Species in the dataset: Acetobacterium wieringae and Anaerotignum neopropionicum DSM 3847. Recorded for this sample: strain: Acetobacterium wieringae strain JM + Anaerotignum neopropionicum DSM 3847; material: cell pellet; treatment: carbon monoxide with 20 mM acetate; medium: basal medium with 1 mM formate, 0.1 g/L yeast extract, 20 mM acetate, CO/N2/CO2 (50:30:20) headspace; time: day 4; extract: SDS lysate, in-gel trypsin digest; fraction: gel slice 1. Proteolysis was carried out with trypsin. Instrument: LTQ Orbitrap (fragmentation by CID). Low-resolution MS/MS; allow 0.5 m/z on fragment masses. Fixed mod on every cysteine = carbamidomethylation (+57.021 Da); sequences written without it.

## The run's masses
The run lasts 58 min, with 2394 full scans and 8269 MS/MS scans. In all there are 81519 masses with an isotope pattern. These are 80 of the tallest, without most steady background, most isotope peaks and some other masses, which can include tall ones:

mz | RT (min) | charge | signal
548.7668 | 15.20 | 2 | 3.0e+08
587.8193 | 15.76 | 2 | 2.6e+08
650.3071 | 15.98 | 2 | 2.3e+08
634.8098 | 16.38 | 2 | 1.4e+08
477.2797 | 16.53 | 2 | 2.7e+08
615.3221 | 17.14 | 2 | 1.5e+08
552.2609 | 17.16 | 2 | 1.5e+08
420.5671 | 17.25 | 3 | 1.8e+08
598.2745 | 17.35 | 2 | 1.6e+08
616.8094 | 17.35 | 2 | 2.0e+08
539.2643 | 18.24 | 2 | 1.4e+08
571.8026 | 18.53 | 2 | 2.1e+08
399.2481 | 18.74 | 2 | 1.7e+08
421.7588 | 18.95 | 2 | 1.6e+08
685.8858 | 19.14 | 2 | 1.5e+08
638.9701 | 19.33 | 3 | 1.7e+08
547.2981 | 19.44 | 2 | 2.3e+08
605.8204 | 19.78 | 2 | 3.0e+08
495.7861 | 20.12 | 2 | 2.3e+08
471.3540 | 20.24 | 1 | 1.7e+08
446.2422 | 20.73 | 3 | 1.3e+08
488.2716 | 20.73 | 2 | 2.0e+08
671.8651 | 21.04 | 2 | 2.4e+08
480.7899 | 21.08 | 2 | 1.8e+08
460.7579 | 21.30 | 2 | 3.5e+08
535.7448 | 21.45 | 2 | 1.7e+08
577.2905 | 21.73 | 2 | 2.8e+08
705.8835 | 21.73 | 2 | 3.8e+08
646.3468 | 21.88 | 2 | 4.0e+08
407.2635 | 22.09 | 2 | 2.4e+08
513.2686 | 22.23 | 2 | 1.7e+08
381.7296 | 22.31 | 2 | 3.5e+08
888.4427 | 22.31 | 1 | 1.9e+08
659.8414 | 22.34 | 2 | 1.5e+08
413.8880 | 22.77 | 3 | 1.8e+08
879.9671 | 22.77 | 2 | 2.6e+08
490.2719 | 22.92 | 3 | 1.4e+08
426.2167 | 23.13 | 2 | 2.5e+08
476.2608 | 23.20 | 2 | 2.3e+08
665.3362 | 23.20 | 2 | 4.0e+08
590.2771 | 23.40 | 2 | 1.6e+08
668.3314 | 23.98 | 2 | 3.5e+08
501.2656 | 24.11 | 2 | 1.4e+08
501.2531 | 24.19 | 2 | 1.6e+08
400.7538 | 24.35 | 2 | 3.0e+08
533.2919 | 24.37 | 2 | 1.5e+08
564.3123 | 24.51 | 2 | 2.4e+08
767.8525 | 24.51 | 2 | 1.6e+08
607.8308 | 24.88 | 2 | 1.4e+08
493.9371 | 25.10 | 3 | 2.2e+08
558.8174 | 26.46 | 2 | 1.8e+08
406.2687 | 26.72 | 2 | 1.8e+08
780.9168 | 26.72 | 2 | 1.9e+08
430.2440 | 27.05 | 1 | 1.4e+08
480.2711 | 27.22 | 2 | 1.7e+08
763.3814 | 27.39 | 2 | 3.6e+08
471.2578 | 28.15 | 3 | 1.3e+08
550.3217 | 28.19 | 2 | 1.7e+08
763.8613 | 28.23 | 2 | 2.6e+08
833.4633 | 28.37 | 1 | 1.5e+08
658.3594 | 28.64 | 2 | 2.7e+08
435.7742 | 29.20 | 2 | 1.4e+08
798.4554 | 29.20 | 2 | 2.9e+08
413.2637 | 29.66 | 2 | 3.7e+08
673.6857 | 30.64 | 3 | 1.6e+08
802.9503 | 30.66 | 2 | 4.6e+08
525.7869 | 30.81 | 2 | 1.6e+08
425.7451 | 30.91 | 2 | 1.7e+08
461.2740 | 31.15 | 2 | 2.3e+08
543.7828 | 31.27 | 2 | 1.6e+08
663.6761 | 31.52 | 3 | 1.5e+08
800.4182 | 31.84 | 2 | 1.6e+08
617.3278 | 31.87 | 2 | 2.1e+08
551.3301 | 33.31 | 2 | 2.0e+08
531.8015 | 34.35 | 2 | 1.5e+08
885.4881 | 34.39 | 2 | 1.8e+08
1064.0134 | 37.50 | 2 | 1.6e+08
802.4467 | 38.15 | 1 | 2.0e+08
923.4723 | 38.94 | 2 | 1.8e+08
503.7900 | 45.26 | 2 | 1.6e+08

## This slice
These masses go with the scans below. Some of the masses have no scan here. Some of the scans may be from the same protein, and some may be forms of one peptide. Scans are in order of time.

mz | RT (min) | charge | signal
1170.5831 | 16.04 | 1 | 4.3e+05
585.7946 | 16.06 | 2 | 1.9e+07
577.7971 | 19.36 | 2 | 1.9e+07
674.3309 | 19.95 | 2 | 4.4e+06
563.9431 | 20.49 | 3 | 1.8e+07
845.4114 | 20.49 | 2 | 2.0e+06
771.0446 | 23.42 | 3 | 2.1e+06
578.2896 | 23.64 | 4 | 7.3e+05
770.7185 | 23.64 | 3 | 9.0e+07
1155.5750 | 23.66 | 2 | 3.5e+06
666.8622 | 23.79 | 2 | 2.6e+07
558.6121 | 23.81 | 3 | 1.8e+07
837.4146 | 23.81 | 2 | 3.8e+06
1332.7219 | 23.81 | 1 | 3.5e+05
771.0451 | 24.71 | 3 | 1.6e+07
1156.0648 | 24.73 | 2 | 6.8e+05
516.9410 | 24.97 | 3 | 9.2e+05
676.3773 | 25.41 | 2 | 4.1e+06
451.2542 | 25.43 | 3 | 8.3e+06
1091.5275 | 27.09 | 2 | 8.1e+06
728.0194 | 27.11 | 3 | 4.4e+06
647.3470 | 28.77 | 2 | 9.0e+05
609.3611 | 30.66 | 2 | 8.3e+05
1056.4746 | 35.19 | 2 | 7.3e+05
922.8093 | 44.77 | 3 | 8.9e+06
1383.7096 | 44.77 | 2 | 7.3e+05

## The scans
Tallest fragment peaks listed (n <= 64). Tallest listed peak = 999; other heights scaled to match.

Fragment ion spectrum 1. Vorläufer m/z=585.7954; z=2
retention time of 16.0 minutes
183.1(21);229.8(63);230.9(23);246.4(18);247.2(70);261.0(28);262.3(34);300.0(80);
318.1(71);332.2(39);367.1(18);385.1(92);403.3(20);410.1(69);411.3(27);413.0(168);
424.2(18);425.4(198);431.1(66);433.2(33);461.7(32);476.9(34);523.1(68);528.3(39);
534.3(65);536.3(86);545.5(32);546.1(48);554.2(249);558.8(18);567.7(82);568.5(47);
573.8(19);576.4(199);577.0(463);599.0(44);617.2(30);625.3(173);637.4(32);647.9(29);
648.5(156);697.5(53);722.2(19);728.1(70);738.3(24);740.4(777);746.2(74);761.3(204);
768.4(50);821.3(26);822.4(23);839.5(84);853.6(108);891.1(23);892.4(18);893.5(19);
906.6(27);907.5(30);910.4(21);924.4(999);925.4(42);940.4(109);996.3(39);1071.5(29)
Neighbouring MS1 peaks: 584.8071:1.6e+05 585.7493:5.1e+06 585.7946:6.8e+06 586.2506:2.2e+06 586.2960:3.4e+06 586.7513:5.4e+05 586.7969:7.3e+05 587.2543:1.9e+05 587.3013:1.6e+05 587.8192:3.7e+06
Peptide call: VM[+15.9949]YLNTTANK (99%)
Fragment matches:
183.1(21) "n/a";229.8(63) "n/a";230.9(23) "n/a";246.4(18) "n/a";247.2(70) "b2";261.0(28) "y2";262.3(34) "n/a";300.0(80) "n/a";
318.1(71) "n/a";332.2(39) "y3";367.1(18) "n/a";385.1(92) "n/a";403.3(20) "n/a";410.1(69) "b3";411.3(27) "n/a";413.0(168) "n/a";
424.2(18) "n/a";425.4(198) "n/a";431.1(66) "n/a";433.2(33) "y4";461.7(32) "n/a";476.9(34) "n/a";523.1(68) "b4";528.3(39) "n/a";
534.3(65) "y5";536.3(86) "y9^2";545.5(32) "n/a";546.1(48) "n/a";554.2(249) "n/a";558.8(18) "n/a";567.7(82) "n/a";568.5(47) "n/a";
573.8(19) "n/a";576.4(199) "n/a";577.0(463) "p-H2O^2";599.0(44) "n/a";617.2(30) "n/a";625.3(173) "n/a";637.4(32) "b5";647.9(29) "n/a";
648.5(156) "y6";697.5(53) "n/a";722.2(19) "n/a";728.1(70) "n/a";738.3(24) "b6";740.4(777) "n/a";746.2(74) "n/a";761.3(204) "y7";
768.4(50) "n/a";821.3(26) "b7-H2O";822.4(23) "n/a";839.5(84) "b7";853.6(108) "n/a";891.1(23) "n/a";892.4(18) "b8-H2O";893.5(19) "n/a";
906.6(27) "n/a";907.5(30) "y8-NH3";910.4(21) "b8";924.4(999) "y8";925.4(42) "y8+i";940.4(109) "n/a";996.3(39) "n/a";1071.5(29) "y9"

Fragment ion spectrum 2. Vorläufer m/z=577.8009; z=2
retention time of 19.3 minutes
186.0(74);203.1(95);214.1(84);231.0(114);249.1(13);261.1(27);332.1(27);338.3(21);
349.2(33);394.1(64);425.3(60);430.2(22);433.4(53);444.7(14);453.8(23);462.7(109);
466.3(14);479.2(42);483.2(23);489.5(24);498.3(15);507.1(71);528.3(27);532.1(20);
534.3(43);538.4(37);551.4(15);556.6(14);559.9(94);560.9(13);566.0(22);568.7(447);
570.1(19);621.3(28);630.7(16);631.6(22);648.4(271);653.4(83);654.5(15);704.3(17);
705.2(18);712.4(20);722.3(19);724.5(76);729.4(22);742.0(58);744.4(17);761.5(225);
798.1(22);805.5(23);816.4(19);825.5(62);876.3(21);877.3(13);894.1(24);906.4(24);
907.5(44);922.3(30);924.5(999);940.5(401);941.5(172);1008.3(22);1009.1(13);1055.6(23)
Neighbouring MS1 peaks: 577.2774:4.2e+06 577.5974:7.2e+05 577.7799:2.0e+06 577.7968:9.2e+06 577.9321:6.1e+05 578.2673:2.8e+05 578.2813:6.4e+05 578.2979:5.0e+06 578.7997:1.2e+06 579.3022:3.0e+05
Compared with scan 1, this peptide measures about 15.99 Da lighter. Shared peaks include that scan's y2, y3, y4, y5, y6, y7 and y8. Moved by the same mass: that scan's b2 to 231.0, b3 to 394.1, b4 to 507.1, b5 to 621.3, b6 to 722.3.
Peptide call: VMYLNTTANK (99%)
Fragment matches:
186.0(74) "n/a";203.1(95) "a2";214.1(84) "b2-NH3";231.0(114) "b2";249.1(13) "n/a";261.1(27) "y2";332.1(27) "y3";338.3(21) "n/a";
349.2(33) "n/a";394.1(64) "b3";425.3(60) "n/a";430.2(22) "n/a";433.4(53) "y4";444.7(14) "n/a";453.8(23) "n/a";462.7(109) "y8^2";
466.3(14) "n/a";479.2(42) "a4";483.2(23) "n/a";489.5(24) "n/a";498.3(15) "n/a";507.1(71) "b4";528.3(27) "y9^2";532.1(20) "n/a";
534.3(43) "y5";538.4(37) "n/a";551.4(15) "n/a";556.6(14) "n/a";559.9(94) "n/a";560.9(13) "n/a";566.0(22) "n/a";568.7(447) "p-H2O^2";
570.1(19) "n/a";621.3(28) "b5";630.7(16) "n/a";631.6(22) "n/a";648.4(271) "y6";653.4(83) "n/a";654.5(15) "n/a";704.3(17) "n/a";
705.2(18) "n/a";712.4(20) "n/a";722.3(19) "b6";724.5(76) "n/a";729.4(22) "n/a";742.0(58) "n/a";744.4(17) "n/a";761.5(225) "y7";
798.1(22) "n/a";805.5(23) "b7-H2O";816.4(19) "n/a";825.5(62) "n/a";876.3(21) "b8-H2O";877.3(13) "n/a";894.1(24) "n/a";906.4(24) "y8-H2O";
907.5(44) "y8-NH3";922.3(30) "n/a";924.5(999) "y8";940.5(401) "n/a";941.5(172) "n/a";1008.3(22) "n/a";1009.1(13) "n/a";1055.6(23) "y9"

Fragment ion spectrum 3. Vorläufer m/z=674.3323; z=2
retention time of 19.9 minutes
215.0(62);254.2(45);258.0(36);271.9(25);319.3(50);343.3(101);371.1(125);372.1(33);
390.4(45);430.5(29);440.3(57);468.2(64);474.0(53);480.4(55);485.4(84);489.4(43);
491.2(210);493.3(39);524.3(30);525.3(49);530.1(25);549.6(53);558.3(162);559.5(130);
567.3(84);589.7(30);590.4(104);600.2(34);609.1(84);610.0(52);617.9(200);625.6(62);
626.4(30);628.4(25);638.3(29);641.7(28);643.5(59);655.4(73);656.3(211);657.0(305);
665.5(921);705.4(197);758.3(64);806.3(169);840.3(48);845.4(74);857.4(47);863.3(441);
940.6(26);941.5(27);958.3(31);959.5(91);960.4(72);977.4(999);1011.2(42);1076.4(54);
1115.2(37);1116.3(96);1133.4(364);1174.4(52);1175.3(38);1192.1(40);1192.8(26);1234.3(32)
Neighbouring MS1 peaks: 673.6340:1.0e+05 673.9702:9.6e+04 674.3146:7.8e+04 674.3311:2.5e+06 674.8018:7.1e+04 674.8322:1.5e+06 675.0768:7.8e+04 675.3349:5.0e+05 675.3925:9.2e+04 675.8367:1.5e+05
Peptide call: ITGVNGTDVTAYH (99%)
Fragment matches:
215.0(62) "b2";254.2(45) "b3-H2O";258.0(36) "n/a";271.9(25) "n/a";319.3(50) "y2";343.3(101) "a4";371.1(125) "b4";372.1(33) "n/a";
390.4(45) "n/a";430.5(29) "n/a";440.3(57) "n/a";468.2(64) "b5-NH3";474.0(53) "n/a";480.4(55) "n/a";485.4(84) "b5";489.4(43) "n/a";
491.2(210) "y4";493.3(39) "n/a";524.3(30) "b6-H2O";525.3(49) "b6-NH3";530.1(25) "n/a";549.6(53) "n/a";558.3(162) "y11-H2O^2";559.5(130) "n/a";
567.3(84) "y11^2";589.7(30) "n/a";590.4(104) "y5";600.2(34) "n/a";609.1(84) "n/a";610.0(52) "n/a";617.9(200) "y12^2";625.6(62) "n/a";
626.4(30) "b7-NH3";628.4(25) "n/a";638.3(29) "n/a";641.7(28) "n/a";643.5(59) "n/a";655.4(73) "n/a";656.3(211) "n/a";657.0(305) "n/a";
665.5(921) "p-H2O^2";705.4(197) "y6";758.3(64) "b8";806.3(169) "y7";840.3(48) "b9-NH3";845.4(74) "y8-H2O";857.4(47) "b9";863.3(441) "y8";
940.6(26) "n/a";941.5(27) "b10-NH3";958.3(31) "b10";959.5(91) "y9-H2O";960.4(72) "n/a";977.4(999) "y9";1011.2(42) "n/a";1076.4(54) "y10";
1115.2(37) "n/a";1116.3(96) "y11-NH3";1133.4(364) "y11";1174.4(52) "n/a";1175.3(38) "n/a";1192.1(40) "n/a";1192.8(26) "n/a";1234.3(32) "n/a"

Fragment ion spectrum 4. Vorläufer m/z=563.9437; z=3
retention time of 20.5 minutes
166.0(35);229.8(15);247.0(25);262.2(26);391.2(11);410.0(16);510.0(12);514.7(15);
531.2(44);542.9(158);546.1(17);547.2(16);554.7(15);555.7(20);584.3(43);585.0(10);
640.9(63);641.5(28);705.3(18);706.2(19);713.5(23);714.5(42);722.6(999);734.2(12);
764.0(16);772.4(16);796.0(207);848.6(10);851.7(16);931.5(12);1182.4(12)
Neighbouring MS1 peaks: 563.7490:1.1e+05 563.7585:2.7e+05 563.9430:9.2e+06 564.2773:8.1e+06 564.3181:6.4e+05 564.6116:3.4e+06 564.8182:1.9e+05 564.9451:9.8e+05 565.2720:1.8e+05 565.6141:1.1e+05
Peptide call: VM[+15.9949]YLNTTANKFEDK (99%)
Fragment matches:
166.0(35) "n/a";229.8(15) "n/a";247.0(25) "b2";262.2(26) "y2";391.2(11) "n/a";410.0(16) "n/a";510.0(12) "n/a";514.7(15) "n/a";
531.2(44) "y13^3";542.9(158) "n/a";546.1(17) "n/a";547.2(16) "n/a";554.7(15) "n/a";555.7(20) "n/a";584.3(43) "y10^2";585.0(10) "n/a";
640.9(63) "y11^2";641.5(28) "n/a";705.3(18) "n/a";706.2(19) "n/a";713.5(23) "y12-H2O^2";714.5(42) "n/a";722.6(999) "y12^2";734.2(12) "n/a";
764.0(16) "n/a";772.4(16) "n/a";796.0(207) "y13^2";848.6(10) "n/a";851.7(16) "n/a";931.5(12) "n/a";1182.4(12) "n/a"

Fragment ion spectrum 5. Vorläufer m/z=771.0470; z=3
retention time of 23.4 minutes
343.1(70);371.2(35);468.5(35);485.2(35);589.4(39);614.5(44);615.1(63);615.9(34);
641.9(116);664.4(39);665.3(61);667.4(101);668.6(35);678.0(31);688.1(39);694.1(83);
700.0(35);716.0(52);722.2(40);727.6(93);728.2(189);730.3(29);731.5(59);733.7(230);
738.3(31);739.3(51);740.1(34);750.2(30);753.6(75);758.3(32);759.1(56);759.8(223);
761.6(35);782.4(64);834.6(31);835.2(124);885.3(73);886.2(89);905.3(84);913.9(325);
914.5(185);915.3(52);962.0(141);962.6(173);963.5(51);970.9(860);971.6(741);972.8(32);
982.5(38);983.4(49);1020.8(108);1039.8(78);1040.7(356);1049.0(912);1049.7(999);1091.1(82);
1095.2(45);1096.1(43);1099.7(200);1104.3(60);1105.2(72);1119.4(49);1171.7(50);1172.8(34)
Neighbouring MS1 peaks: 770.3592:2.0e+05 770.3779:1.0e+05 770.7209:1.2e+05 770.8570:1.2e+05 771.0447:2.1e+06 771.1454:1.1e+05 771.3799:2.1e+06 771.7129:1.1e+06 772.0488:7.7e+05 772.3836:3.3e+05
Compared with scan 3, the neutral mass is about 963.47 Da heavier. Shared peaks include scan 3's b4, b5 and b8. Moved by the same mass, divided by the ion's charge: scan 3's y11^2 to 1049.0 (y20^2 here), y12^2 to 1099.7 (y21^2 here).
Peptide call: ITGVNGTDVTAYHSIN[+0.9840]NAATYK (80%); or ITGVNGTDVTAYHSINN[+0.9840]AATYK (15%)
Fragment matches, assuming the first:
343.1(70) "n/a";371.2(35) "b4";468.5(35) "n/a";485.2(35) "b5";589.4(39) "n/a";614.5(44) "n/a";615.1(63) "n/a";615.9(34) "n/a";
641.9(116) "y11^2";664.4(39) "n/a";665.3(61) "b13^2";667.4(101) "y6";668.6(35) "n/a";678.0(31) "n/a";688.1(39) "n/a";694.1(83) "n/a";
700.0(35) "n/a";716.0(52) "n/a";722.2(40) "n/a";727.6(93) "n/a";728.2(189) "y13^2";730.3(29) "n/a";731.5(59) "n/a";733.7(230) "y21^3";
738.3(31) "n/a";739.3(51) "n/a";740.1(34) "n/a";750.2(30) "n/a";753.6(75) "n/a";758.3(32) "b8";759.1(56) "n/a";759.8(223) "n/a";
761.6(35) "n/a";782.4(64) "y7";834.6(31) "n/a";835.2(124) "y15^2";885.3(73) "n/a";886.2(89) "n/a";905.3(84) "y17-H2O^2 or y17-NH3^2";913.9(325) "y17^2";
914.5(185) "n/a";915.3(52) "n/a";962.0(141) "y18-H2O^2";962.6(173) "n/a";963.5(51) "n/a";970.9(860) "y18^2";971.6(741) "n/a";972.8(32) "n/a";
982.5(38) "y9";983.4(49) "n/a";1020.8(108) "y19^2";1039.8(78) "n/a";1040.7(356) "n/a";1049.0(912) "y20^2";1049.7(999) "n/a";1091.1(82) "n/a";
1095.2(45) "n/a";1096.1(43) "n/a";1099.7(200) "y21^2";1104.3(60) "n/a";1105.2(72) "n/a";1119.4(49) "n/a";1171.7(50) "n/a";1172.8(34) "n/a"

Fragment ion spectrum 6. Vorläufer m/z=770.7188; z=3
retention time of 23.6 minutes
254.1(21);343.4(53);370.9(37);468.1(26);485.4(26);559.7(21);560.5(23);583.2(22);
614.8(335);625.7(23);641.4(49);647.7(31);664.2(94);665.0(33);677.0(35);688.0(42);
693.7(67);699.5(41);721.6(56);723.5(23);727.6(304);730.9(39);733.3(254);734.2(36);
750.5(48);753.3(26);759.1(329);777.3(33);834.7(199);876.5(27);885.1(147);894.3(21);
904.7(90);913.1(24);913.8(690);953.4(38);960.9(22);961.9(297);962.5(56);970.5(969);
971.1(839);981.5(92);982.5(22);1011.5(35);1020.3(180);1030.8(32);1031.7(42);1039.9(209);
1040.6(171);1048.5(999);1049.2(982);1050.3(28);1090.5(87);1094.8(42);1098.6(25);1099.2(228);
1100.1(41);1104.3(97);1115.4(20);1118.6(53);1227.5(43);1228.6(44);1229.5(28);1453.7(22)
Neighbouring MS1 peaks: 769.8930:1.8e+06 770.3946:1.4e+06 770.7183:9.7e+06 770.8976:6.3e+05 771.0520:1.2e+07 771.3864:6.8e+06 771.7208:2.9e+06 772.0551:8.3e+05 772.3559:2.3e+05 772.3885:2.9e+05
Relative to scan 3, this peptide measures about 962.48 Da heavier. Recurring here: that scan's b5. Shifted by that mass, divided by the ion's charge: that scan's y4 to 1453.7 (y13 here), y11^2 to 1048.5 (y20^2 here), y12^2 to 1099.2 (y21^2 here).
Peptide call: ITGVNGTDVTAYHSINNAATYK (99%)
Fragment matches:
254.1(21) "b3-H2O";343.4(53) "n/a";370.9(37) "n/a";468.1(26) "n/a";485.4(26) "b5";559.7(21) "y10^2";560.5(23) "n/a";583.2(22) "n/a";
614.8(335) "n/a";625.7(23) "n/a";641.4(49) "n/a";647.7(31) "n/a";664.2(94) "n/a";665.0(33) "n/a";677.0(35) "y12^2";688.0(42) "n/a";
693.7(67) "n/a";699.5(41) "n/a";721.6(56) "n/a";723.5(23) "n/a";727.6(304) "y13^2";730.9(39) "n/a";733.3(254) "y21^3";734.2(36) "n/a";
750.5(48) "n/a";753.3(26) "n/a";759.1(329) "n/a";777.3(33) "n/a";834.7(199) "y15^2";876.5(27) "n/a";885.1(147) "y16^2";894.3(21) "y8";
904.7(90) "y17-H2O^2";913.1(24) "n/a";913.8(690) "y17^2";953.4(38) "n/a";960.9(22) "n/a";961.9(297) "y18-H2O^2 or y18-NH3^2";962.5(56) "n/a";970.5(969) "y18^2";
971.1(839) "n/a";981.5(92) "y9";982.5(22) "y9+i";1011.5(35) "n/a";1020.3(180) "y19^2";1030.8(32) "n/a";1031.7(42) "n/a";1039.9(209) "y20-H2O^2 or y20-NH3^2";
1040.6(171) "n/a";1048.5(999) "y20^2";1049.2(982) "n/a";1050.3(28) "n/a";1090.5(87) "y21-NH3^2 or y21-H2O^2";1094.8(42) "n/a";1098.6(25) "n/a";1099.2(228) "y21^2";
1100.1(41) "n/a";1104.3(97) "n/a";1115.4(20) "n/a";1118.6(53) "y10";1227.5(43) "n/a";1228.6(44) "n/a";1229.5(28) "n/a";1453.7(22) "y13"

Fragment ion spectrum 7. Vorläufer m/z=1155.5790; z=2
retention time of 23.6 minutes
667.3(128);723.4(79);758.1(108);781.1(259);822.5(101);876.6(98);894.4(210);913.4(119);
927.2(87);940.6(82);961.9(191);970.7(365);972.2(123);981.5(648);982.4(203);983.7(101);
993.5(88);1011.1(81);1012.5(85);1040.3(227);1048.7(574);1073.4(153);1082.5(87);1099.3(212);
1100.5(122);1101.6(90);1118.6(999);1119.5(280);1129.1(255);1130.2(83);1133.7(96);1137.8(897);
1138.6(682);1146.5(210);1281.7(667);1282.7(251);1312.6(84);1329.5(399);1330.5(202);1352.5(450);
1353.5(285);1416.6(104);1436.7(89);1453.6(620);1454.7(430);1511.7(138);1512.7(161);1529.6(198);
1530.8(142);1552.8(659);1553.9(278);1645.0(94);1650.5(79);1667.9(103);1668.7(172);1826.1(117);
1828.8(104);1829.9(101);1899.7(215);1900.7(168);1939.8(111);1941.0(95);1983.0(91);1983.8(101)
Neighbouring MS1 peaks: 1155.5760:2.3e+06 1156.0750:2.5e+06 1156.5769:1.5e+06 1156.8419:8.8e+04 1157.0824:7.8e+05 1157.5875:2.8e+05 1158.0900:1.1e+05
Same neutral mass as scan 6, in a different charge state and at about the same time. Recurring here: scan 6's y8, y9, y10, y13, y17^2, y18^2, y20^2 and y21^2.
Peptide call: ITGVNGTDVTAYHSINNAATYK (99%)
Fragment matches:
667.3(128) "y6";723.4(79) "n/a";758.1(108) "b8";781.1(259) "y7";822.5(101) "b16^2";876.6(98) "n/a";894.4(210) "y8";913.4(119) "y17^2";
927.2(87) "n/a";940.6(82) "b10-H2O";961.9(191) "n/a";970.7(365) "y18^2";972.2(123) "n/a";981.5(648) "y9";982.4(203) "y9+i";983.7(101) "n/a";
993.5(88) "n/a";1011.1(81) "n/a";1012.5(85) "b11-NH3";1040.3(227) "n/a";1048.7(574) "y20^2";1073.4(153) "n/a";1082.5(87) "b21^2";1099.3(212) "y21^2";
1100.5(122) "n/a";1101.6(90) "n/a";1118.6(999) "y10";1119.5(280) "y10+i";1129.1(255) "n/a";1130.2(83) "n/a";1133.7(96) "n/a";1137.8(897) "n/a";
1138.6(682) "n/a";1146.5(210) "p-H2O^2";1281.7(667) "y11";1282.7(251) "y11+i";1312.6(84) "b13-NH3";1329.5(399) "b13";1330.5(202) "b13+i";1352.5(450) "y12";
1353.5(285) "y12+i";1416.6(104) "b14";1436.7(89) "n/a";1453.6(620) "y13";1454.7(430) "y13+i";1511.7(138) "b15-H2O";1512.7(161) "b15-NH3";1529.6(198) "b15";
1530.8(142) "b15+i";1552.8(659) "y14";1553.9(278) "y14+i";1645.0(94) "n/a";1650.5(79) "y15-NH3";1667.9(103) "y15";1668.7(172) "n/a";1826.1(117) "n/a";
1828.8(104) "b18";1829.9(101) "b18+i";1899.7(215) "b19";1900.7(168) "b19+i";1939.8(111) "y18";1941.0(95) "n/a";1983.0(91) "n/a";1983.8(101) "n/a"

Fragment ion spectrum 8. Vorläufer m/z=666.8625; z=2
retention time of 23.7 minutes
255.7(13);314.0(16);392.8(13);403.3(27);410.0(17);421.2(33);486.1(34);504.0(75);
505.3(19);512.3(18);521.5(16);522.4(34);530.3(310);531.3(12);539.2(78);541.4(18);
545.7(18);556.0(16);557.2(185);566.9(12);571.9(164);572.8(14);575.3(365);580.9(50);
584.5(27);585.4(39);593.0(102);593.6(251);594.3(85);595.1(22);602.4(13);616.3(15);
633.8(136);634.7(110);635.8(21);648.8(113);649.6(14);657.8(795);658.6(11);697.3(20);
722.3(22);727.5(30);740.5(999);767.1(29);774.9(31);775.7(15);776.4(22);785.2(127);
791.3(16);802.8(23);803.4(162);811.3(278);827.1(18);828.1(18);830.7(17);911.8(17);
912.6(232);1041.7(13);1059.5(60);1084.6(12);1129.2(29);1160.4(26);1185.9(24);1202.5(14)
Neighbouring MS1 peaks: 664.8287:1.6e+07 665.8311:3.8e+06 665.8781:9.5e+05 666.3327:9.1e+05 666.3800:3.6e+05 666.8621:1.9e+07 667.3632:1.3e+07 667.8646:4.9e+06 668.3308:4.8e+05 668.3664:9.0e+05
Peptide call: TATFTAPIPAGTGK (99%)
Fragment matches:
255.7(13) "n/a";314.0(16) "n/a";392.8(13) "n/a";403.3(27) "b4-H2O";410.0(17) "n/a";421.2(33) "b4";486.1(34) "n/a";504.0(75) "n/a";
505.3(19) "n/a";512.3(18) "n/a";521.5(16) "n/a";522.4(34) "b5";530.3(310) "y6";531.3(12) "y6+i";539.2(78) "n/a";541.4(18) "n/a";
545.7(18) "n/a";556.0(16) "n/a";557.2(185) "n/a";566.9(12) "n/a";571.9(164) "y12-H2O^2";572.8(14) "n/a";575.3(365) "b6-H2O";580.9(50) "y12^2";
584.5(27) "n/a";585.4(39) "n/a";593.0(102) "n/a";593.6(251) "b6";594.3(85) "n/a";595.1(22) "n/a";602.4(13) "n/a";616.3(15) "n/a";
633.8(136) "n/a";634.7(110) "n/a";635.8(21) "n/a";648.8(113) "n/a";649.6(14) "n/a";657.8(795) "p-H2O^2";658.6(11) "n/a";697.3(20) "n/a";
722.3(22) "n/a";727.5(30) "n/a";740.5(999) "y8";767.1(29) "n/a";774.9(31) "n/a";775.7(15) "n/a";776.4(22) "n/a";785.2(127) "n/a";
791.3(16) "n/a";802.8(23) "n/a";803.4(162) "b8";811.3(278) "y9";827.1(18) "n/a";828.1(18) "n/a";830.7(17) "n/a";911.8(17) "n/a";
912.6(232) "y10";1041.7(13) "n/a";1059.5(60) "y11";1084.6(12) "n/a";1129.2(29) "n/a";1160.4(26) "n/a";1185.9(24) "n/a";1202.5(14) "n/a"

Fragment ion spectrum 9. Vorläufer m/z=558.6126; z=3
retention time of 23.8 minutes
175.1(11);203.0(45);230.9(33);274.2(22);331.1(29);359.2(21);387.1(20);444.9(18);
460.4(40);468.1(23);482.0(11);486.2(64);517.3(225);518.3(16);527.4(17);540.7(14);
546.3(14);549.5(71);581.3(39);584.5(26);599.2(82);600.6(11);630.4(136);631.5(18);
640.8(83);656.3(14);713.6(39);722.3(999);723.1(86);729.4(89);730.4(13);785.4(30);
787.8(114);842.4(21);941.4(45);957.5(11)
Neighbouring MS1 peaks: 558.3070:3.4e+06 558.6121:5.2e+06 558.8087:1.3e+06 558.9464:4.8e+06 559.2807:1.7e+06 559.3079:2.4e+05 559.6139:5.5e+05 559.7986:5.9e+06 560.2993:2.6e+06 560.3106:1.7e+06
Relative to scan 4, the neutral mass is about 15.99 Da lighter. Recurring here: that scan's y10^2 and y11^2. Moved by the same mass, divided by the ion's charge: that scan's y13^2 to 787.8.
Peptide call: VMYLNTTANKFEDK (90%)
Fragment matches:
175.1(11) "n/a";203.0(45) "a2";230.9(33) "n/a";274.2(22) "n/a";331.1(29) "n/a";359.2(21) "n/a";387.1(20) "n/a";444.9(18) "n/a";
460.4(40) "n/a";468.1(23) "n/a";482.0(11) "n/a";486.2(64) "n/a";517.3(225) "n/a";518.3(16) "n/a";527.4(17) "n/a";540.7(14) "n/a";
546.3(14) "n/a";549.5(71) "n/a";581.3(39) "n/a";584.5(26) "y10^2";599.2(82) "n/a";600.6(11) "n/a";630.4(136) "n/a";631.5(18) "n/a";
640.8(83) "y11^2";656.3(14) "n/a";713.6(39) "y12-H2O^2";722.3(999) "b6 or y12^2";723.1(86) "n/a";729.4(89) "n/a";730.4(13) "n/a";785.4(30) "n/a";
787.8(114) "y13^2";842.4(21) "n/a";941.4(45) "n/a";957.5(11) "n/a"

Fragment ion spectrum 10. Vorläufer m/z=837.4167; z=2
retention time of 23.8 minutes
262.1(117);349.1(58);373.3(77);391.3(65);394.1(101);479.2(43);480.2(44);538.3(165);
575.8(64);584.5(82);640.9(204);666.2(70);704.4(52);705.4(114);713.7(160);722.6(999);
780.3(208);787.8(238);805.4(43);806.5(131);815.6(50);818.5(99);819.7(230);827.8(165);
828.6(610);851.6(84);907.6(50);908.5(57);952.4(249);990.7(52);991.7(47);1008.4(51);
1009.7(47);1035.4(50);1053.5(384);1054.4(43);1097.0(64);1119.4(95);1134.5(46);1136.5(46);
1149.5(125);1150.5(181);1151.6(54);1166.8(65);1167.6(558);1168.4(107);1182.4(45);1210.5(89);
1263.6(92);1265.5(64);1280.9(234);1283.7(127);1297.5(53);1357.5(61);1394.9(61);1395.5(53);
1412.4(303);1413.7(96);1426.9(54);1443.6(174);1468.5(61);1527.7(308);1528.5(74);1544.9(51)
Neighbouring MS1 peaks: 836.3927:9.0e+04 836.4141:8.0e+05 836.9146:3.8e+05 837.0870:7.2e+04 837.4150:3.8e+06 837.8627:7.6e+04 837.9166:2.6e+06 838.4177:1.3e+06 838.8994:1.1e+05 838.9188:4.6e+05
Same neutral mass as scan 9, in a different charge state and at about the same time. The peaks in common include that scan's y10^2, y11^2 and y13^2.
Peptide call: VMYLNTTANKFEDK (99%)
Fragment matches:
262.1(117) "y2";349.1(58) "n/a";373.3(77) "y3-H2O";391.3(65) "y3";394.1(101) "b3";479.2(43) "a4";480.2(44) "n/a";538.3(165) "y4";
575.8(64) "n/a";584.5(82) "y10^2";640.9(204) "y11^2";666.2(70) "y5";704.4(52) "b6-H2O";705.4(114) "b6-NH3";713.7(160) "n/a";722.6(999) "y12^2 or b6";
780.3(208) "y6";787.8(238) "y13^2";805.4(43) "b7-H2O";806.5(131) "b7-NH3";815.6(50) "n/a";818.5(99) "n/a";819.7(230) "n/a";827.8(165) "n/a";
828.6(610) "p-H2O^2";851.6(84) "y7";907.6(50) "n/a";908.5(57) "n/a";952.4(249) "y8";990.7(52) "n/a";991.7(47) "n/a";1008.4(51) "b9";
1009.7(47) "n/a";1035.4(50) "y9-H2O";1053.5(384) "y9";1054.4(43) "y9+i";1097.0(64) "n/a";1119.4(95) "b10-NH3";1134.5(46) "n/a";1136.5(46) "b10";
1149.5(125) "y10-H2O";1150.5(181) "y10-NH3";1151.6(54) "y10-NH3+i";1166.8(65) "n/a";1167.6(558) "y10";1168.4(107) "y10+i";1182.4(45) "n/a";1210.5(89) "n/a";
1263.6(92) "y11-NH3";1265.5(64) "b11-H2O";1280.9(234) "y11";1283.7(127) "b11";1297.5(53) "n/a";1357.5(61) "n/a";1394.9(61) "n/a";1395.5(53) "b12-NH3";
1412.4(303) "b12";1413.7(96) "n/a";1426.9(54) "n/a";1443.6(174) "y12";1468.5(61) "n/a";1527.7(308) "b13";1528.5(74) "b13+i";1544.9(51) "n/a"

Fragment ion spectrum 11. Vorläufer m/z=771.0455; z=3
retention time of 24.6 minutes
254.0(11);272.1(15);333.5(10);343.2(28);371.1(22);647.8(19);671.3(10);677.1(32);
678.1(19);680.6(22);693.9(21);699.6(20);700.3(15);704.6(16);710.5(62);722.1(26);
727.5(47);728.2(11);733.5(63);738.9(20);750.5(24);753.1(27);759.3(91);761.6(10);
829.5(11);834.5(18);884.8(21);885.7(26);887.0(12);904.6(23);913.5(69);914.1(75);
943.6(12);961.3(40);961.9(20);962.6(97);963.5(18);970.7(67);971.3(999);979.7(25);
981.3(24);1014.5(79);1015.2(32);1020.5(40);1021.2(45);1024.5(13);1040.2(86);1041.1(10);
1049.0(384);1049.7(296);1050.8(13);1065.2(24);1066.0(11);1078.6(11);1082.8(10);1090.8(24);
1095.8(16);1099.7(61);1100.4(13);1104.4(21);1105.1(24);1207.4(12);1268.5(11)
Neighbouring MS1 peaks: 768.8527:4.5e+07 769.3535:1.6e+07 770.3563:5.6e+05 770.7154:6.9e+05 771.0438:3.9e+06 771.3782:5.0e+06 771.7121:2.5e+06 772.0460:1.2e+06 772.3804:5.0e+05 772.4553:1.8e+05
Relative to scan 7, this peptide measures about 0.97 Da heavier. Recurring here: that scan's y17^2, y20^2 and y21^2.
Peptide call: ITGVN[+0.9840]GTDVTAYHSINNAATYK (95%)
Fragment matches:
254.0(11) "n/a";272.1(15) "n/a";333.5(10) "n/a";343.2(28) "a4";371.1(22) "b4";647.8(19) "n/a";671.3(10) "n/a";677.1(32) "y12^2";
678.1(19) "n/a";680.6(22) "n/a";693.9(21) "n/a";699.6(20) "n/a";700.3(15) "n/a";704.6(16) "n/a";710.5(62) "n/a";722.1(26) "n/a";
727.5(47) "n/a";728.2(11) "n/a";733.5(63) "y21^3";738.9(20) "n/a";750.5(24) "n/a";753.1(27) "n/a";759.3(91) "b8";761.6(10) "n/a";
829.5(11) "n/a";834.5(18) "n/a";884.8(21) "y16^2";885.7(26) "n/a";887.0(12) "n/a";904.6(23) "y17-H2O^2";913.5(69) "y17^2";914.1(75) "n/a";
943.6(12) "n/a";961.3(40) "n/a";961.9(20) "y18-H2O^2";962.6(97) "n/a";963.5(18) "n/a";970.7(67) "n/a";971.3(999) "y18^2";979.7(25) "n/a";
981.3(24) "n/a";1014.5(79) "n/a";1015.2(32) "n/a";1020.5(40) "y19^2";1021.2(45) "n/a";1024.5(13) "n/a";1040.2(86) "y20-H2O^2";1041.1(10) "n/a";
1049.0(384) "y20^2";1049.7(296) "n/a";1050.8(13) "n/a";1065.2(24) "n/a";1066.0(11) "n/a";1078.6(11) "n/a";1082.8(10) "n/a";1090.8(24) "n/a";
1095.8(16) "n/a";1099.7(61) "y21^2";1100.4(13) "n/a";1104.4(21) "n/a";1105.1(24) "n/a";1207.4(12) "n/a";1268.5(11) "n/a"

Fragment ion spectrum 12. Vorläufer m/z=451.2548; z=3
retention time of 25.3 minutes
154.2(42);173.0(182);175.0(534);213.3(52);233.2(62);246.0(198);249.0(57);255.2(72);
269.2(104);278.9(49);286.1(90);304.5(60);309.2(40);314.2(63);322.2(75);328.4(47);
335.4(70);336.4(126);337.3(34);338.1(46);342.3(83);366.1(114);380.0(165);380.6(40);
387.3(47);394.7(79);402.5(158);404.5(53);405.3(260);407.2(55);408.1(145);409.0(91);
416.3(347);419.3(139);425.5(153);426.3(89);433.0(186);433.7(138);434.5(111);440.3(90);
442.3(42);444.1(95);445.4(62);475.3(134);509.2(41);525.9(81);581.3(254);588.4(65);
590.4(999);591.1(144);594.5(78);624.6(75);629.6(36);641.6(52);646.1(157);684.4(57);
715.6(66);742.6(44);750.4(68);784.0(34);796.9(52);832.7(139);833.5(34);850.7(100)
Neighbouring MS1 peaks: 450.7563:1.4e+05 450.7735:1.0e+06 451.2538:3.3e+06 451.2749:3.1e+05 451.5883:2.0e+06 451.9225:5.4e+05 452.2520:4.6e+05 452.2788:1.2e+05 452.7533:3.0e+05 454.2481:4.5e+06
Peptide call: ATETVVTLKFDK (98%)
Fragment matches:
154.2(42) "n/a";173.0(182) "b2";175.0(534) "n/a";213.3(52) "n/a";233.2(62) "n/a";246.0(198) "n/a";249.0(57) "n/a";255.2(72) "n/a";
269.2(104) "y4^2";278.9(49) "n/a";286.1(90) "n/a";304.5(60) "n/a";309.2(40) "n/a";314.2(63) "n/a";322.2(75) "n/a";328.4(47) "n/a";
335.4(70) "n/a";336.4(126) "n/a";337.3(34) "n/a";338.1(46) "n/a";342.3(83) "n/a";366.1(114) "n/a";380.0(165) "n/a";380.6(40) "n/a";
387.3(47) "n/a";394.7(79) "n/a";402.5(158) "n/a";404.5(53) "n/a";405.3(260) "n/a";407.2(55) "n/a";408.1(145) "b8^2";409.0(91) "n/a";
416.3(347) "n/a";419.3(139) "n/a";425.5(153) "n/a";426.3(89) "n/a";433.0(186) "n/a";433.7(138) "n/a";434.5(111) "n/a";440.3(90) "n/a";
442.3(42) "n/a";444.1(95) "n/a";445.4(62) "n/a";475.3(134) "y8^2";509.2(41) "n/a";525.9(81) "y9^2";581.3(254) "y10-H2O^2";588.4(65) "n/a";
590.4(999) "y10^2";591.1(144) "n/a";594.5(78) "n/a";624.6(75) "n/a";629.6(36) "n/a";641.6(52) "n/a";646.1(157) "n/a";684.4(57) "n/a";
715.6(66) "n/a";742.6(44) "n/a";750.4(68) "n/a";784.0(34) "n/a";796.9(52) "n/a";832.7(139) "n/a";833.5(34) "n/a";850.7(100) "n/a"

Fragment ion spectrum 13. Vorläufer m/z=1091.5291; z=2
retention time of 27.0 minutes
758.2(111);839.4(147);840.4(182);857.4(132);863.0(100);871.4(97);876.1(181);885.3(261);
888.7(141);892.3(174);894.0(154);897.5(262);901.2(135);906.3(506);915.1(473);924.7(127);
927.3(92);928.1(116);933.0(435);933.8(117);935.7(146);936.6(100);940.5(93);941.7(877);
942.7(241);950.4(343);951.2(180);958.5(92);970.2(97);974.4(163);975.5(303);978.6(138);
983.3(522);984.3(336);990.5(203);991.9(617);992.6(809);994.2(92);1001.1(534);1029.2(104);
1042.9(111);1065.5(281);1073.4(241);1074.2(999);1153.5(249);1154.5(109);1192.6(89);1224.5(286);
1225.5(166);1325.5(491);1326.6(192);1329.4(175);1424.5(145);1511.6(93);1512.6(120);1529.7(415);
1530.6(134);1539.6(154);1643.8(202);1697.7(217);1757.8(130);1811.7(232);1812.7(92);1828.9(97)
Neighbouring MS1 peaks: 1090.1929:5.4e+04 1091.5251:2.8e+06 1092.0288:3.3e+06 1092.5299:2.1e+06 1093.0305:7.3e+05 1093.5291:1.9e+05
Compared with scan 6, the neutral mass is about 128.09 Da lighter. Moved by the same mass, divided by the ion's charge: scan 6's y10 to 990.5 (y9 here), y13 to 1325.5 (y12 here), y18^2 to 906.3 (y17^2 here).
Peptide call: ITGVNGTDVTAYHSINNAATY (99%)
Fragment matches:
758.2(111) "b8";839.4(147) "b9-H2O";840.4(182) "b9-NH3 or y16-H2O^2";857.4(132) "b9";863.0(100) "n/a";871.4(97) "n/a";876.1(181) "n/a";885.3(261) "n/a";
888.7(141) "n/a";892.3(174) "n/a";894.0(154) "n/a";897.5(262) "n/a";901.2(135) "n/a";906.3(506) "y17^2";915.1(473) "b18^2";924.7(127) "n/a";
927.3(92) "n/a";928.1(116) "n/a";933.0(435) "n/a";933.8(117) "n/a";935.7(146) "n/a";936.6(100) "n/a";940.5(93) "b10-H2O";941.7(877) "n/a";
942.7(241) "n/a";950.4(343) "b19^2";951.2(180) "n/a";958.5(92) "b10";970.2(97) "n/a";974.4(163) "n/a";975.5(303) "n/a";978.6(138) "n/a";
983.3(522) "n/a";984.3(336) "n/a";990.5(203) "y9";991.9(617) "n/a";992.6(809) "n/a";994.2(92) "n/a";1001.1(534) "b20^2";1029.2(104) "n/a";
1042.9(111) "n/a";1065.5(281) "n/a";1073.4(241) "n/a";1074.2(999) "n/a";1153.5(249) "y10";1154.5(109) "y10+i";1192.6(89) "b12";1224.5(286) "y11";
1225.5(166) "y11+i";1325.5(491) "y12";1326.6(192) "y12+i";1329.4(175) "n/a";1424.5(145) "n/a";1511.6(93) "b15-H2O";1512.6(120) "b15-NH3";1529.7(415) "b15";
1530.6(134) "b15+i";1539.6(154) "y14";1643.8(202) "b16";1697.7(217) "y16";1757.8(130) "b17";1811.7(232) "n/a";1812.7(92) "n/a";1828.9(97) "b18"

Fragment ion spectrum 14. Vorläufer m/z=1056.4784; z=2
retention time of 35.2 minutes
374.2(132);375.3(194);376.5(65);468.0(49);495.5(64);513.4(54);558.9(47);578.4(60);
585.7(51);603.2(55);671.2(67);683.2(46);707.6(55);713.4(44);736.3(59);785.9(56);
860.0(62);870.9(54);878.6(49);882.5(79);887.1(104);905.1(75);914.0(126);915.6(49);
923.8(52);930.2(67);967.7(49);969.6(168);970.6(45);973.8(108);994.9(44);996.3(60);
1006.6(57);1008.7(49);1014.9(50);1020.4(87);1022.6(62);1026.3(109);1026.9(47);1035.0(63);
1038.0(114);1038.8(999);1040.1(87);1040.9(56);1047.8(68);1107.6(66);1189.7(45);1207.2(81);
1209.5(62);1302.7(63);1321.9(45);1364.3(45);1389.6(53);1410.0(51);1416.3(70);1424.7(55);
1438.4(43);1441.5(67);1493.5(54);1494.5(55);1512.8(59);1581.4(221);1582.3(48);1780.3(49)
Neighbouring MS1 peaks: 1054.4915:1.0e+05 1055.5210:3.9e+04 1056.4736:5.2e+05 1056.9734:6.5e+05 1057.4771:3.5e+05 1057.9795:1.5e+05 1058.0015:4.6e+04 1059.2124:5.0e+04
Peptide call: GTLAAVSADSNGYSDTYTATF (85%)
Fragment matches:
374.2(132) "n/a";375.3(194) "n/a";376.5(65) "n/a";468.0(49) "n/a";495.5(64) "n/a";513.4(54) "n/a";558.9(47) "n/a";578.4(60) "n/a";
585.7(51) "n/a";603.2(55) "n/a";671.2(67) "b8";683.2(46) "n/a";707.6(55) "n/a";713.4(44) "n/a";736.3(59) "n/a";785.9(56) "n/a";
860.0(62) "n/a";870.9(54) "n/a";878.6(49) "n/a";882.5(79) "n/a";887.1(104) "y8-H2O";905.1(75) "y8";914.0(126) "n/a";915.6(49) "n/a";
923.8(52) "n/a";930.2(67) "n/a";967.7(49) "n/a";969.6(168) "n/a";970.6(45) "n/a";973.8(108) "n/a";994.9(44) "n/a";996.3(60) "n/a";
1006.6(57) "n/a";1008.7(49) "n/a";1014.9(50) "n/a";1020.4(87) "n/a";1022.6(62) "n/a";1026.3(109) "b12-H2O";1026.9(47) "n/a";1035.0(63) "n/a";
1038.0(114) "n/a";1038.8(999) "n/a";1040.1(87) "n/a";1040.9(56) "n/a";1047.8(68) "n/a";1107.6(66) "n/a";1189.7(45) "n/a";1207.2(81) "b13";
1209.5(62) "n/a";1302.7(63) "n/a";1321.9(45) "n/a";1364.3(45) "n/a";1389.6(53) "n/a";1410.0(51) "n/a";1416.3(70) "n/a";1424.7(55) "n/a";
1438.4(43) "n/a";1441.5(67) "y13";1493.5(54) "b16-NH3";1494.5(55) "y14-H2O";1512.8(59) "n/a";1581.4(221) "y15-H2O";1582.3(48) "y15-H2O+i";1780.3(49) "n/a"

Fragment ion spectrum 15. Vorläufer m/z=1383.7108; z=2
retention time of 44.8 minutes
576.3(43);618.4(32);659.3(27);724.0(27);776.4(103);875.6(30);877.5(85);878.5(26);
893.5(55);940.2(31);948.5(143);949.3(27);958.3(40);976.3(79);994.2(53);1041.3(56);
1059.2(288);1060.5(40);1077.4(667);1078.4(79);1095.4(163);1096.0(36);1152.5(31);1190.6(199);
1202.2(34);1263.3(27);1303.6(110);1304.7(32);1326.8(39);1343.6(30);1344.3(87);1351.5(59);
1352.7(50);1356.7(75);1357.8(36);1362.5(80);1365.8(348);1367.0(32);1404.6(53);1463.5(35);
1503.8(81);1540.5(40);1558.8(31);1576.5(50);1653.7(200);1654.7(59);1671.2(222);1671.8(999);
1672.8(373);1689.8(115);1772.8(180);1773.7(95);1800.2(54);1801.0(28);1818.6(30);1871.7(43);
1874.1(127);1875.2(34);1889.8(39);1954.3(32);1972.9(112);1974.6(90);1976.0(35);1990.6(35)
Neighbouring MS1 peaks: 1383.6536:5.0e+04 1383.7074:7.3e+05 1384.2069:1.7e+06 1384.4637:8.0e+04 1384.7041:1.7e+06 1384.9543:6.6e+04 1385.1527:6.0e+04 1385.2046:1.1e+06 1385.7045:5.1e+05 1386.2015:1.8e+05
Peptide call: TFDVITDTTTPAVTLIEATGTNGTAQK (99%)
Fragment matches:
576.3(43) "b5";618.4(32) "y6";659.3(27) "b6-H2O";724.0(27) "n/a";776.4(103) "y8";875.6(30) "n/a";877.5(85) "y9";878.5(26) "y9+i";
893.5(55) "b8";940.2(31) "n/a";948.5(143) "y10";949.3(27) "n/a";958.3(40) "n/a";976.3(79) "b9-H2O";994.2(53) "b9";1041.3(56) "n/a";
1059.2(288) "y11-H2O";1060.5(40) "n/a";1077.4(667) "y11";1078.4(79) "y11+i";1095.4(163) "b10";1096.0(36) "y22^2";1152.5(31) "y23^2";1190.6(199) "y12";
1202.2(34) "y24^2";1263.3(27) "b12";1303.6(110) "y13";1304.7(32) "y13+i";1326.8(39) "n/a";1343.6(30) "n/a";1344.3(87) "n/a";1351.5(59) "n/a";
1352.7(50) "n/a";1356.7(75) "n/a";1357.8(36) "n/a";1362.5(80) "b13";1365.8(348) "n/a";1367.0(32) "n/a";1404.6(53) "y14";1463.5(35) "b14";
1503.8(81) "y15";1540.5(40) "n/a";1558.8(31) "b15-H2O";1576.5(50) "n/a";1653.7(200) "y17-H2O";1654.7(59) "n/a";1671.2(222) "n/a";1671.8(999) "y17";
1672.8(373) "y17+i";1689.8(115) "b16";1772.8(180) "y18";1773.7(95) "y18+i";1800.2(54) "n/a";1801.0(28) "n/a";1818.6(30) "b17";1871.7(43) "b18-H2O";
1874.1(127) "y19";1875.2(34) "y19+i";1889.8(39) "b18";1954.3(32) "n/a";1972.9(112) "b19-H2O";1974.6(90) "y20";1976.0(35) "n/a";1990.6(35) "n/a"

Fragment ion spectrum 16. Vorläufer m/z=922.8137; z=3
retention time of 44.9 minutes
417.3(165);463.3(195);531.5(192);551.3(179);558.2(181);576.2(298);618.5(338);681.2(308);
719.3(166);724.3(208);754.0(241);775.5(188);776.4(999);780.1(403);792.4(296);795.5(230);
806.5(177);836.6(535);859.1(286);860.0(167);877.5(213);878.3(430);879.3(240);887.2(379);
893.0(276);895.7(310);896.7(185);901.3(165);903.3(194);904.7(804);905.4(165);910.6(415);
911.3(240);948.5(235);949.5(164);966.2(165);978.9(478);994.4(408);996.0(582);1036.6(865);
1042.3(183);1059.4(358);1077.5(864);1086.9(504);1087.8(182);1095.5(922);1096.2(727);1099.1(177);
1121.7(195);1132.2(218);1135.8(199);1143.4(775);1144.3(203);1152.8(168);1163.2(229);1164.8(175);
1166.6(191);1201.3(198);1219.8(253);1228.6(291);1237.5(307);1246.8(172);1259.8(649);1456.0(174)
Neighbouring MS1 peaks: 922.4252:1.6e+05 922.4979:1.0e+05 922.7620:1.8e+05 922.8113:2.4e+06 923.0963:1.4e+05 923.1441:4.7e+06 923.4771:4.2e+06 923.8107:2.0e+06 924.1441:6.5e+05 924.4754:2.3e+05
The same neutral mass as scan 15, at another charge and at about the same time. The peaks in common include scan 15's b9, b10, y6, y8, y9, y10, y11 and y23^2.
Peptide call: TFDVITDTTTPAVTLIEATGTNGTAQK (99%)
Fragment matches:
417.3(165) "n/a";463.3(195) "b4";531.5(192) "n/a";551.3(179) "n/a";558.2(181) "n/a";576.2(298) "b5";618.5(338) "y6";681.2(308) "n/a";
719.3(166) "y7";724.3(208) "n/a";754.0(241) "n/a";775.5(188) "n/a";776.4(999) "y8";780.1(403) "b15-H2O^2";792.4(296) "b7";795.5(230) "n/a";
806.5(177) "n/a";836.6(535) "y17^2";859.1(286) "n/a";860.0(167) "n/a";877.5(213) "y9";878.3(430) "n/a";879.3(240) "n/a";887.2(379) "y18^2";
893.0(276) "n/a";895.7(310) "n/a";896.7(185) "n/a";901.3(165) "n/a";903.3(194) "n/a";904.7(804) "n/a";905.4(165) "n/a";910.6(415) "n/a";
911.3(240) "n/a";948.5(235) "y10";949.5(164) "y10+i";966.2(165) "n/a";978.9(478) "n/a";994.4(408) "b9";996.0(582) "b19^2";1036.6(865) "n/a";
1042.3(183) "n/a";1059.4(358) "n/a";1077.5(864) "y11";1086.9(504) "n/a";1087.8(182) "n/a";1095.5(922) "b10";1096.2(727) "n/a";1099.1(177) "n/a";
1121.7(195) "n/a";1132.2(218) "b22^2";1135.8(199) "n/a";1143.4(775) "n/a";1144.3(203) "n/a";1152.8(168) "y23^2";1163.2(229) "n/a";1164.8(175) "n/a";
1166.6(191) "n/a";1201.3(198) "n/a";1219.8(253) "n/a";1228.6(291) "n/a";1237.5(307) "b25-H2O^2";1246.8(172) "b25^2";1259.8(649) "y25^2";1456.0(174) "n/a"

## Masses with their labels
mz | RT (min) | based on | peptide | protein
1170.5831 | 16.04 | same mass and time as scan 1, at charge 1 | VM[+15.9949]YLNTTANK | Clostridial hydrophobic W (A0A5D0WNU2)
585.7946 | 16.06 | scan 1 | VM[+15.9949]YLNTTANK | Clostridial hydrophobic W (A0A5D0WNU2)
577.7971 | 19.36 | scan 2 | VMYLNTTANK | Clostridial hydrophobic W (A0A5D0WNU2)
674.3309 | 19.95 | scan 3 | ITGVNGTDVTAYH | Clostridial hydrophobic W (A0A5D0WNU2)
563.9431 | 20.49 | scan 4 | VM[+15.9949]YLNTTANKFEDK | Clostridial hydrophobic W (A0A5D0WNU2)
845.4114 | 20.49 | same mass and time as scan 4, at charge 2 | VM[+15.9949]YLNTTANKFEDK | Clostridial hydrophobic W (A0A5D0WNU2)
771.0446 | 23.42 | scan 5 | ITGVNGTDVTAYHSIN[+0.9840]NAATYK (site uncertain) | Clostridial hydrophobic W (A0A5D0WNU2)
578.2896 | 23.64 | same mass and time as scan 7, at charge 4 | ITGVNGTDVTAYHSINNAATYK | Clostridial hydrophobic W (A0A5D0WNU2)
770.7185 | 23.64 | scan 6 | ITGVNGTDVTAYHSINNAATYK | Clostridial hydrophobic W (A0A5D0WNU2)
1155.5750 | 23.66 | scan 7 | ITGVNGTDVTAYHSINNAATYK | Clostridial hydrophobic W (A0A5D0WNU2)
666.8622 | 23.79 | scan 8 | TATFTAPIPAGTGK | Clostridial hydrophobic W (A0A5D0WNU2)
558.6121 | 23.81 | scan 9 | VMYLNTTANKFEDK | Clostridial hydrophobic W (A0A5D0WNU2)
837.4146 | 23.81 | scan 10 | VMYLNTTANKFEDK | Clostridial hydrophobic W (A0A5D0WNU2)
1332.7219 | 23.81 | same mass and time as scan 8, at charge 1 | TATFTAPIPAGTGK | Clostridial hydrophobic W (A0A5D0WNU2)
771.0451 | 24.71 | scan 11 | ITGVN[+0.9840]GTDVTAYHSINNAATYK | Clostridial hydrophobic W (A0A5D0WNU2)
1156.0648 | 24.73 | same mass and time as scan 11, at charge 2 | ITGVN[+0.9840]GTDVTAYHSINNAATYK | Clostridial hydrophobic W (A0A5D0WNU2)
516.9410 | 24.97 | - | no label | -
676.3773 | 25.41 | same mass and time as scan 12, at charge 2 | ATETVVTLKFDK | Clostridial hydrophobic W (A0A5D0WNU2)
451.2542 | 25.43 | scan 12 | ATETVVTLKFDK | Clostridial hydrophobic W (A0A5D0WNU2)
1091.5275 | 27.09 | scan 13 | ITGVNGTDVTAYHSINNAATY | Clostridial hydrophobic W (A0A5D0WNU2)
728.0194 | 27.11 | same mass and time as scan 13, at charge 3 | ITGVNGTDVTAYHSINNAATY | Clostridial hydrophobic W (A0A5D0WNU2)
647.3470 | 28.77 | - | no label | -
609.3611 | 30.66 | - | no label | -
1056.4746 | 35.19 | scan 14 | GTLAAVSADSNGYSDTYTATF | Clostridial hydrophobic W (A0A5D0WNU2)
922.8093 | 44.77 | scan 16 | TFDVITDTTTPAVTLIEATGTNGTAQK | Clostridial hydrophobic W (A0A5D0WNU2)
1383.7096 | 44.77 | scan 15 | TFDVITDTTTPAVTLIEATGTNGTAQK | Clostridial hydrophobic W (A0A5D0WNU2)

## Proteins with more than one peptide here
- Scans 1, 2, 3, 4, 5, 6, 7, 8, 9, 10, 11, 12, 13, 14, 15 and 16: 9 peptides of Clostridial hydrophobic W (FXB42_07820, A0A5D0WNU2). These scans cover residues 451-462, 466-532 and 543-569 of its 1113 residues.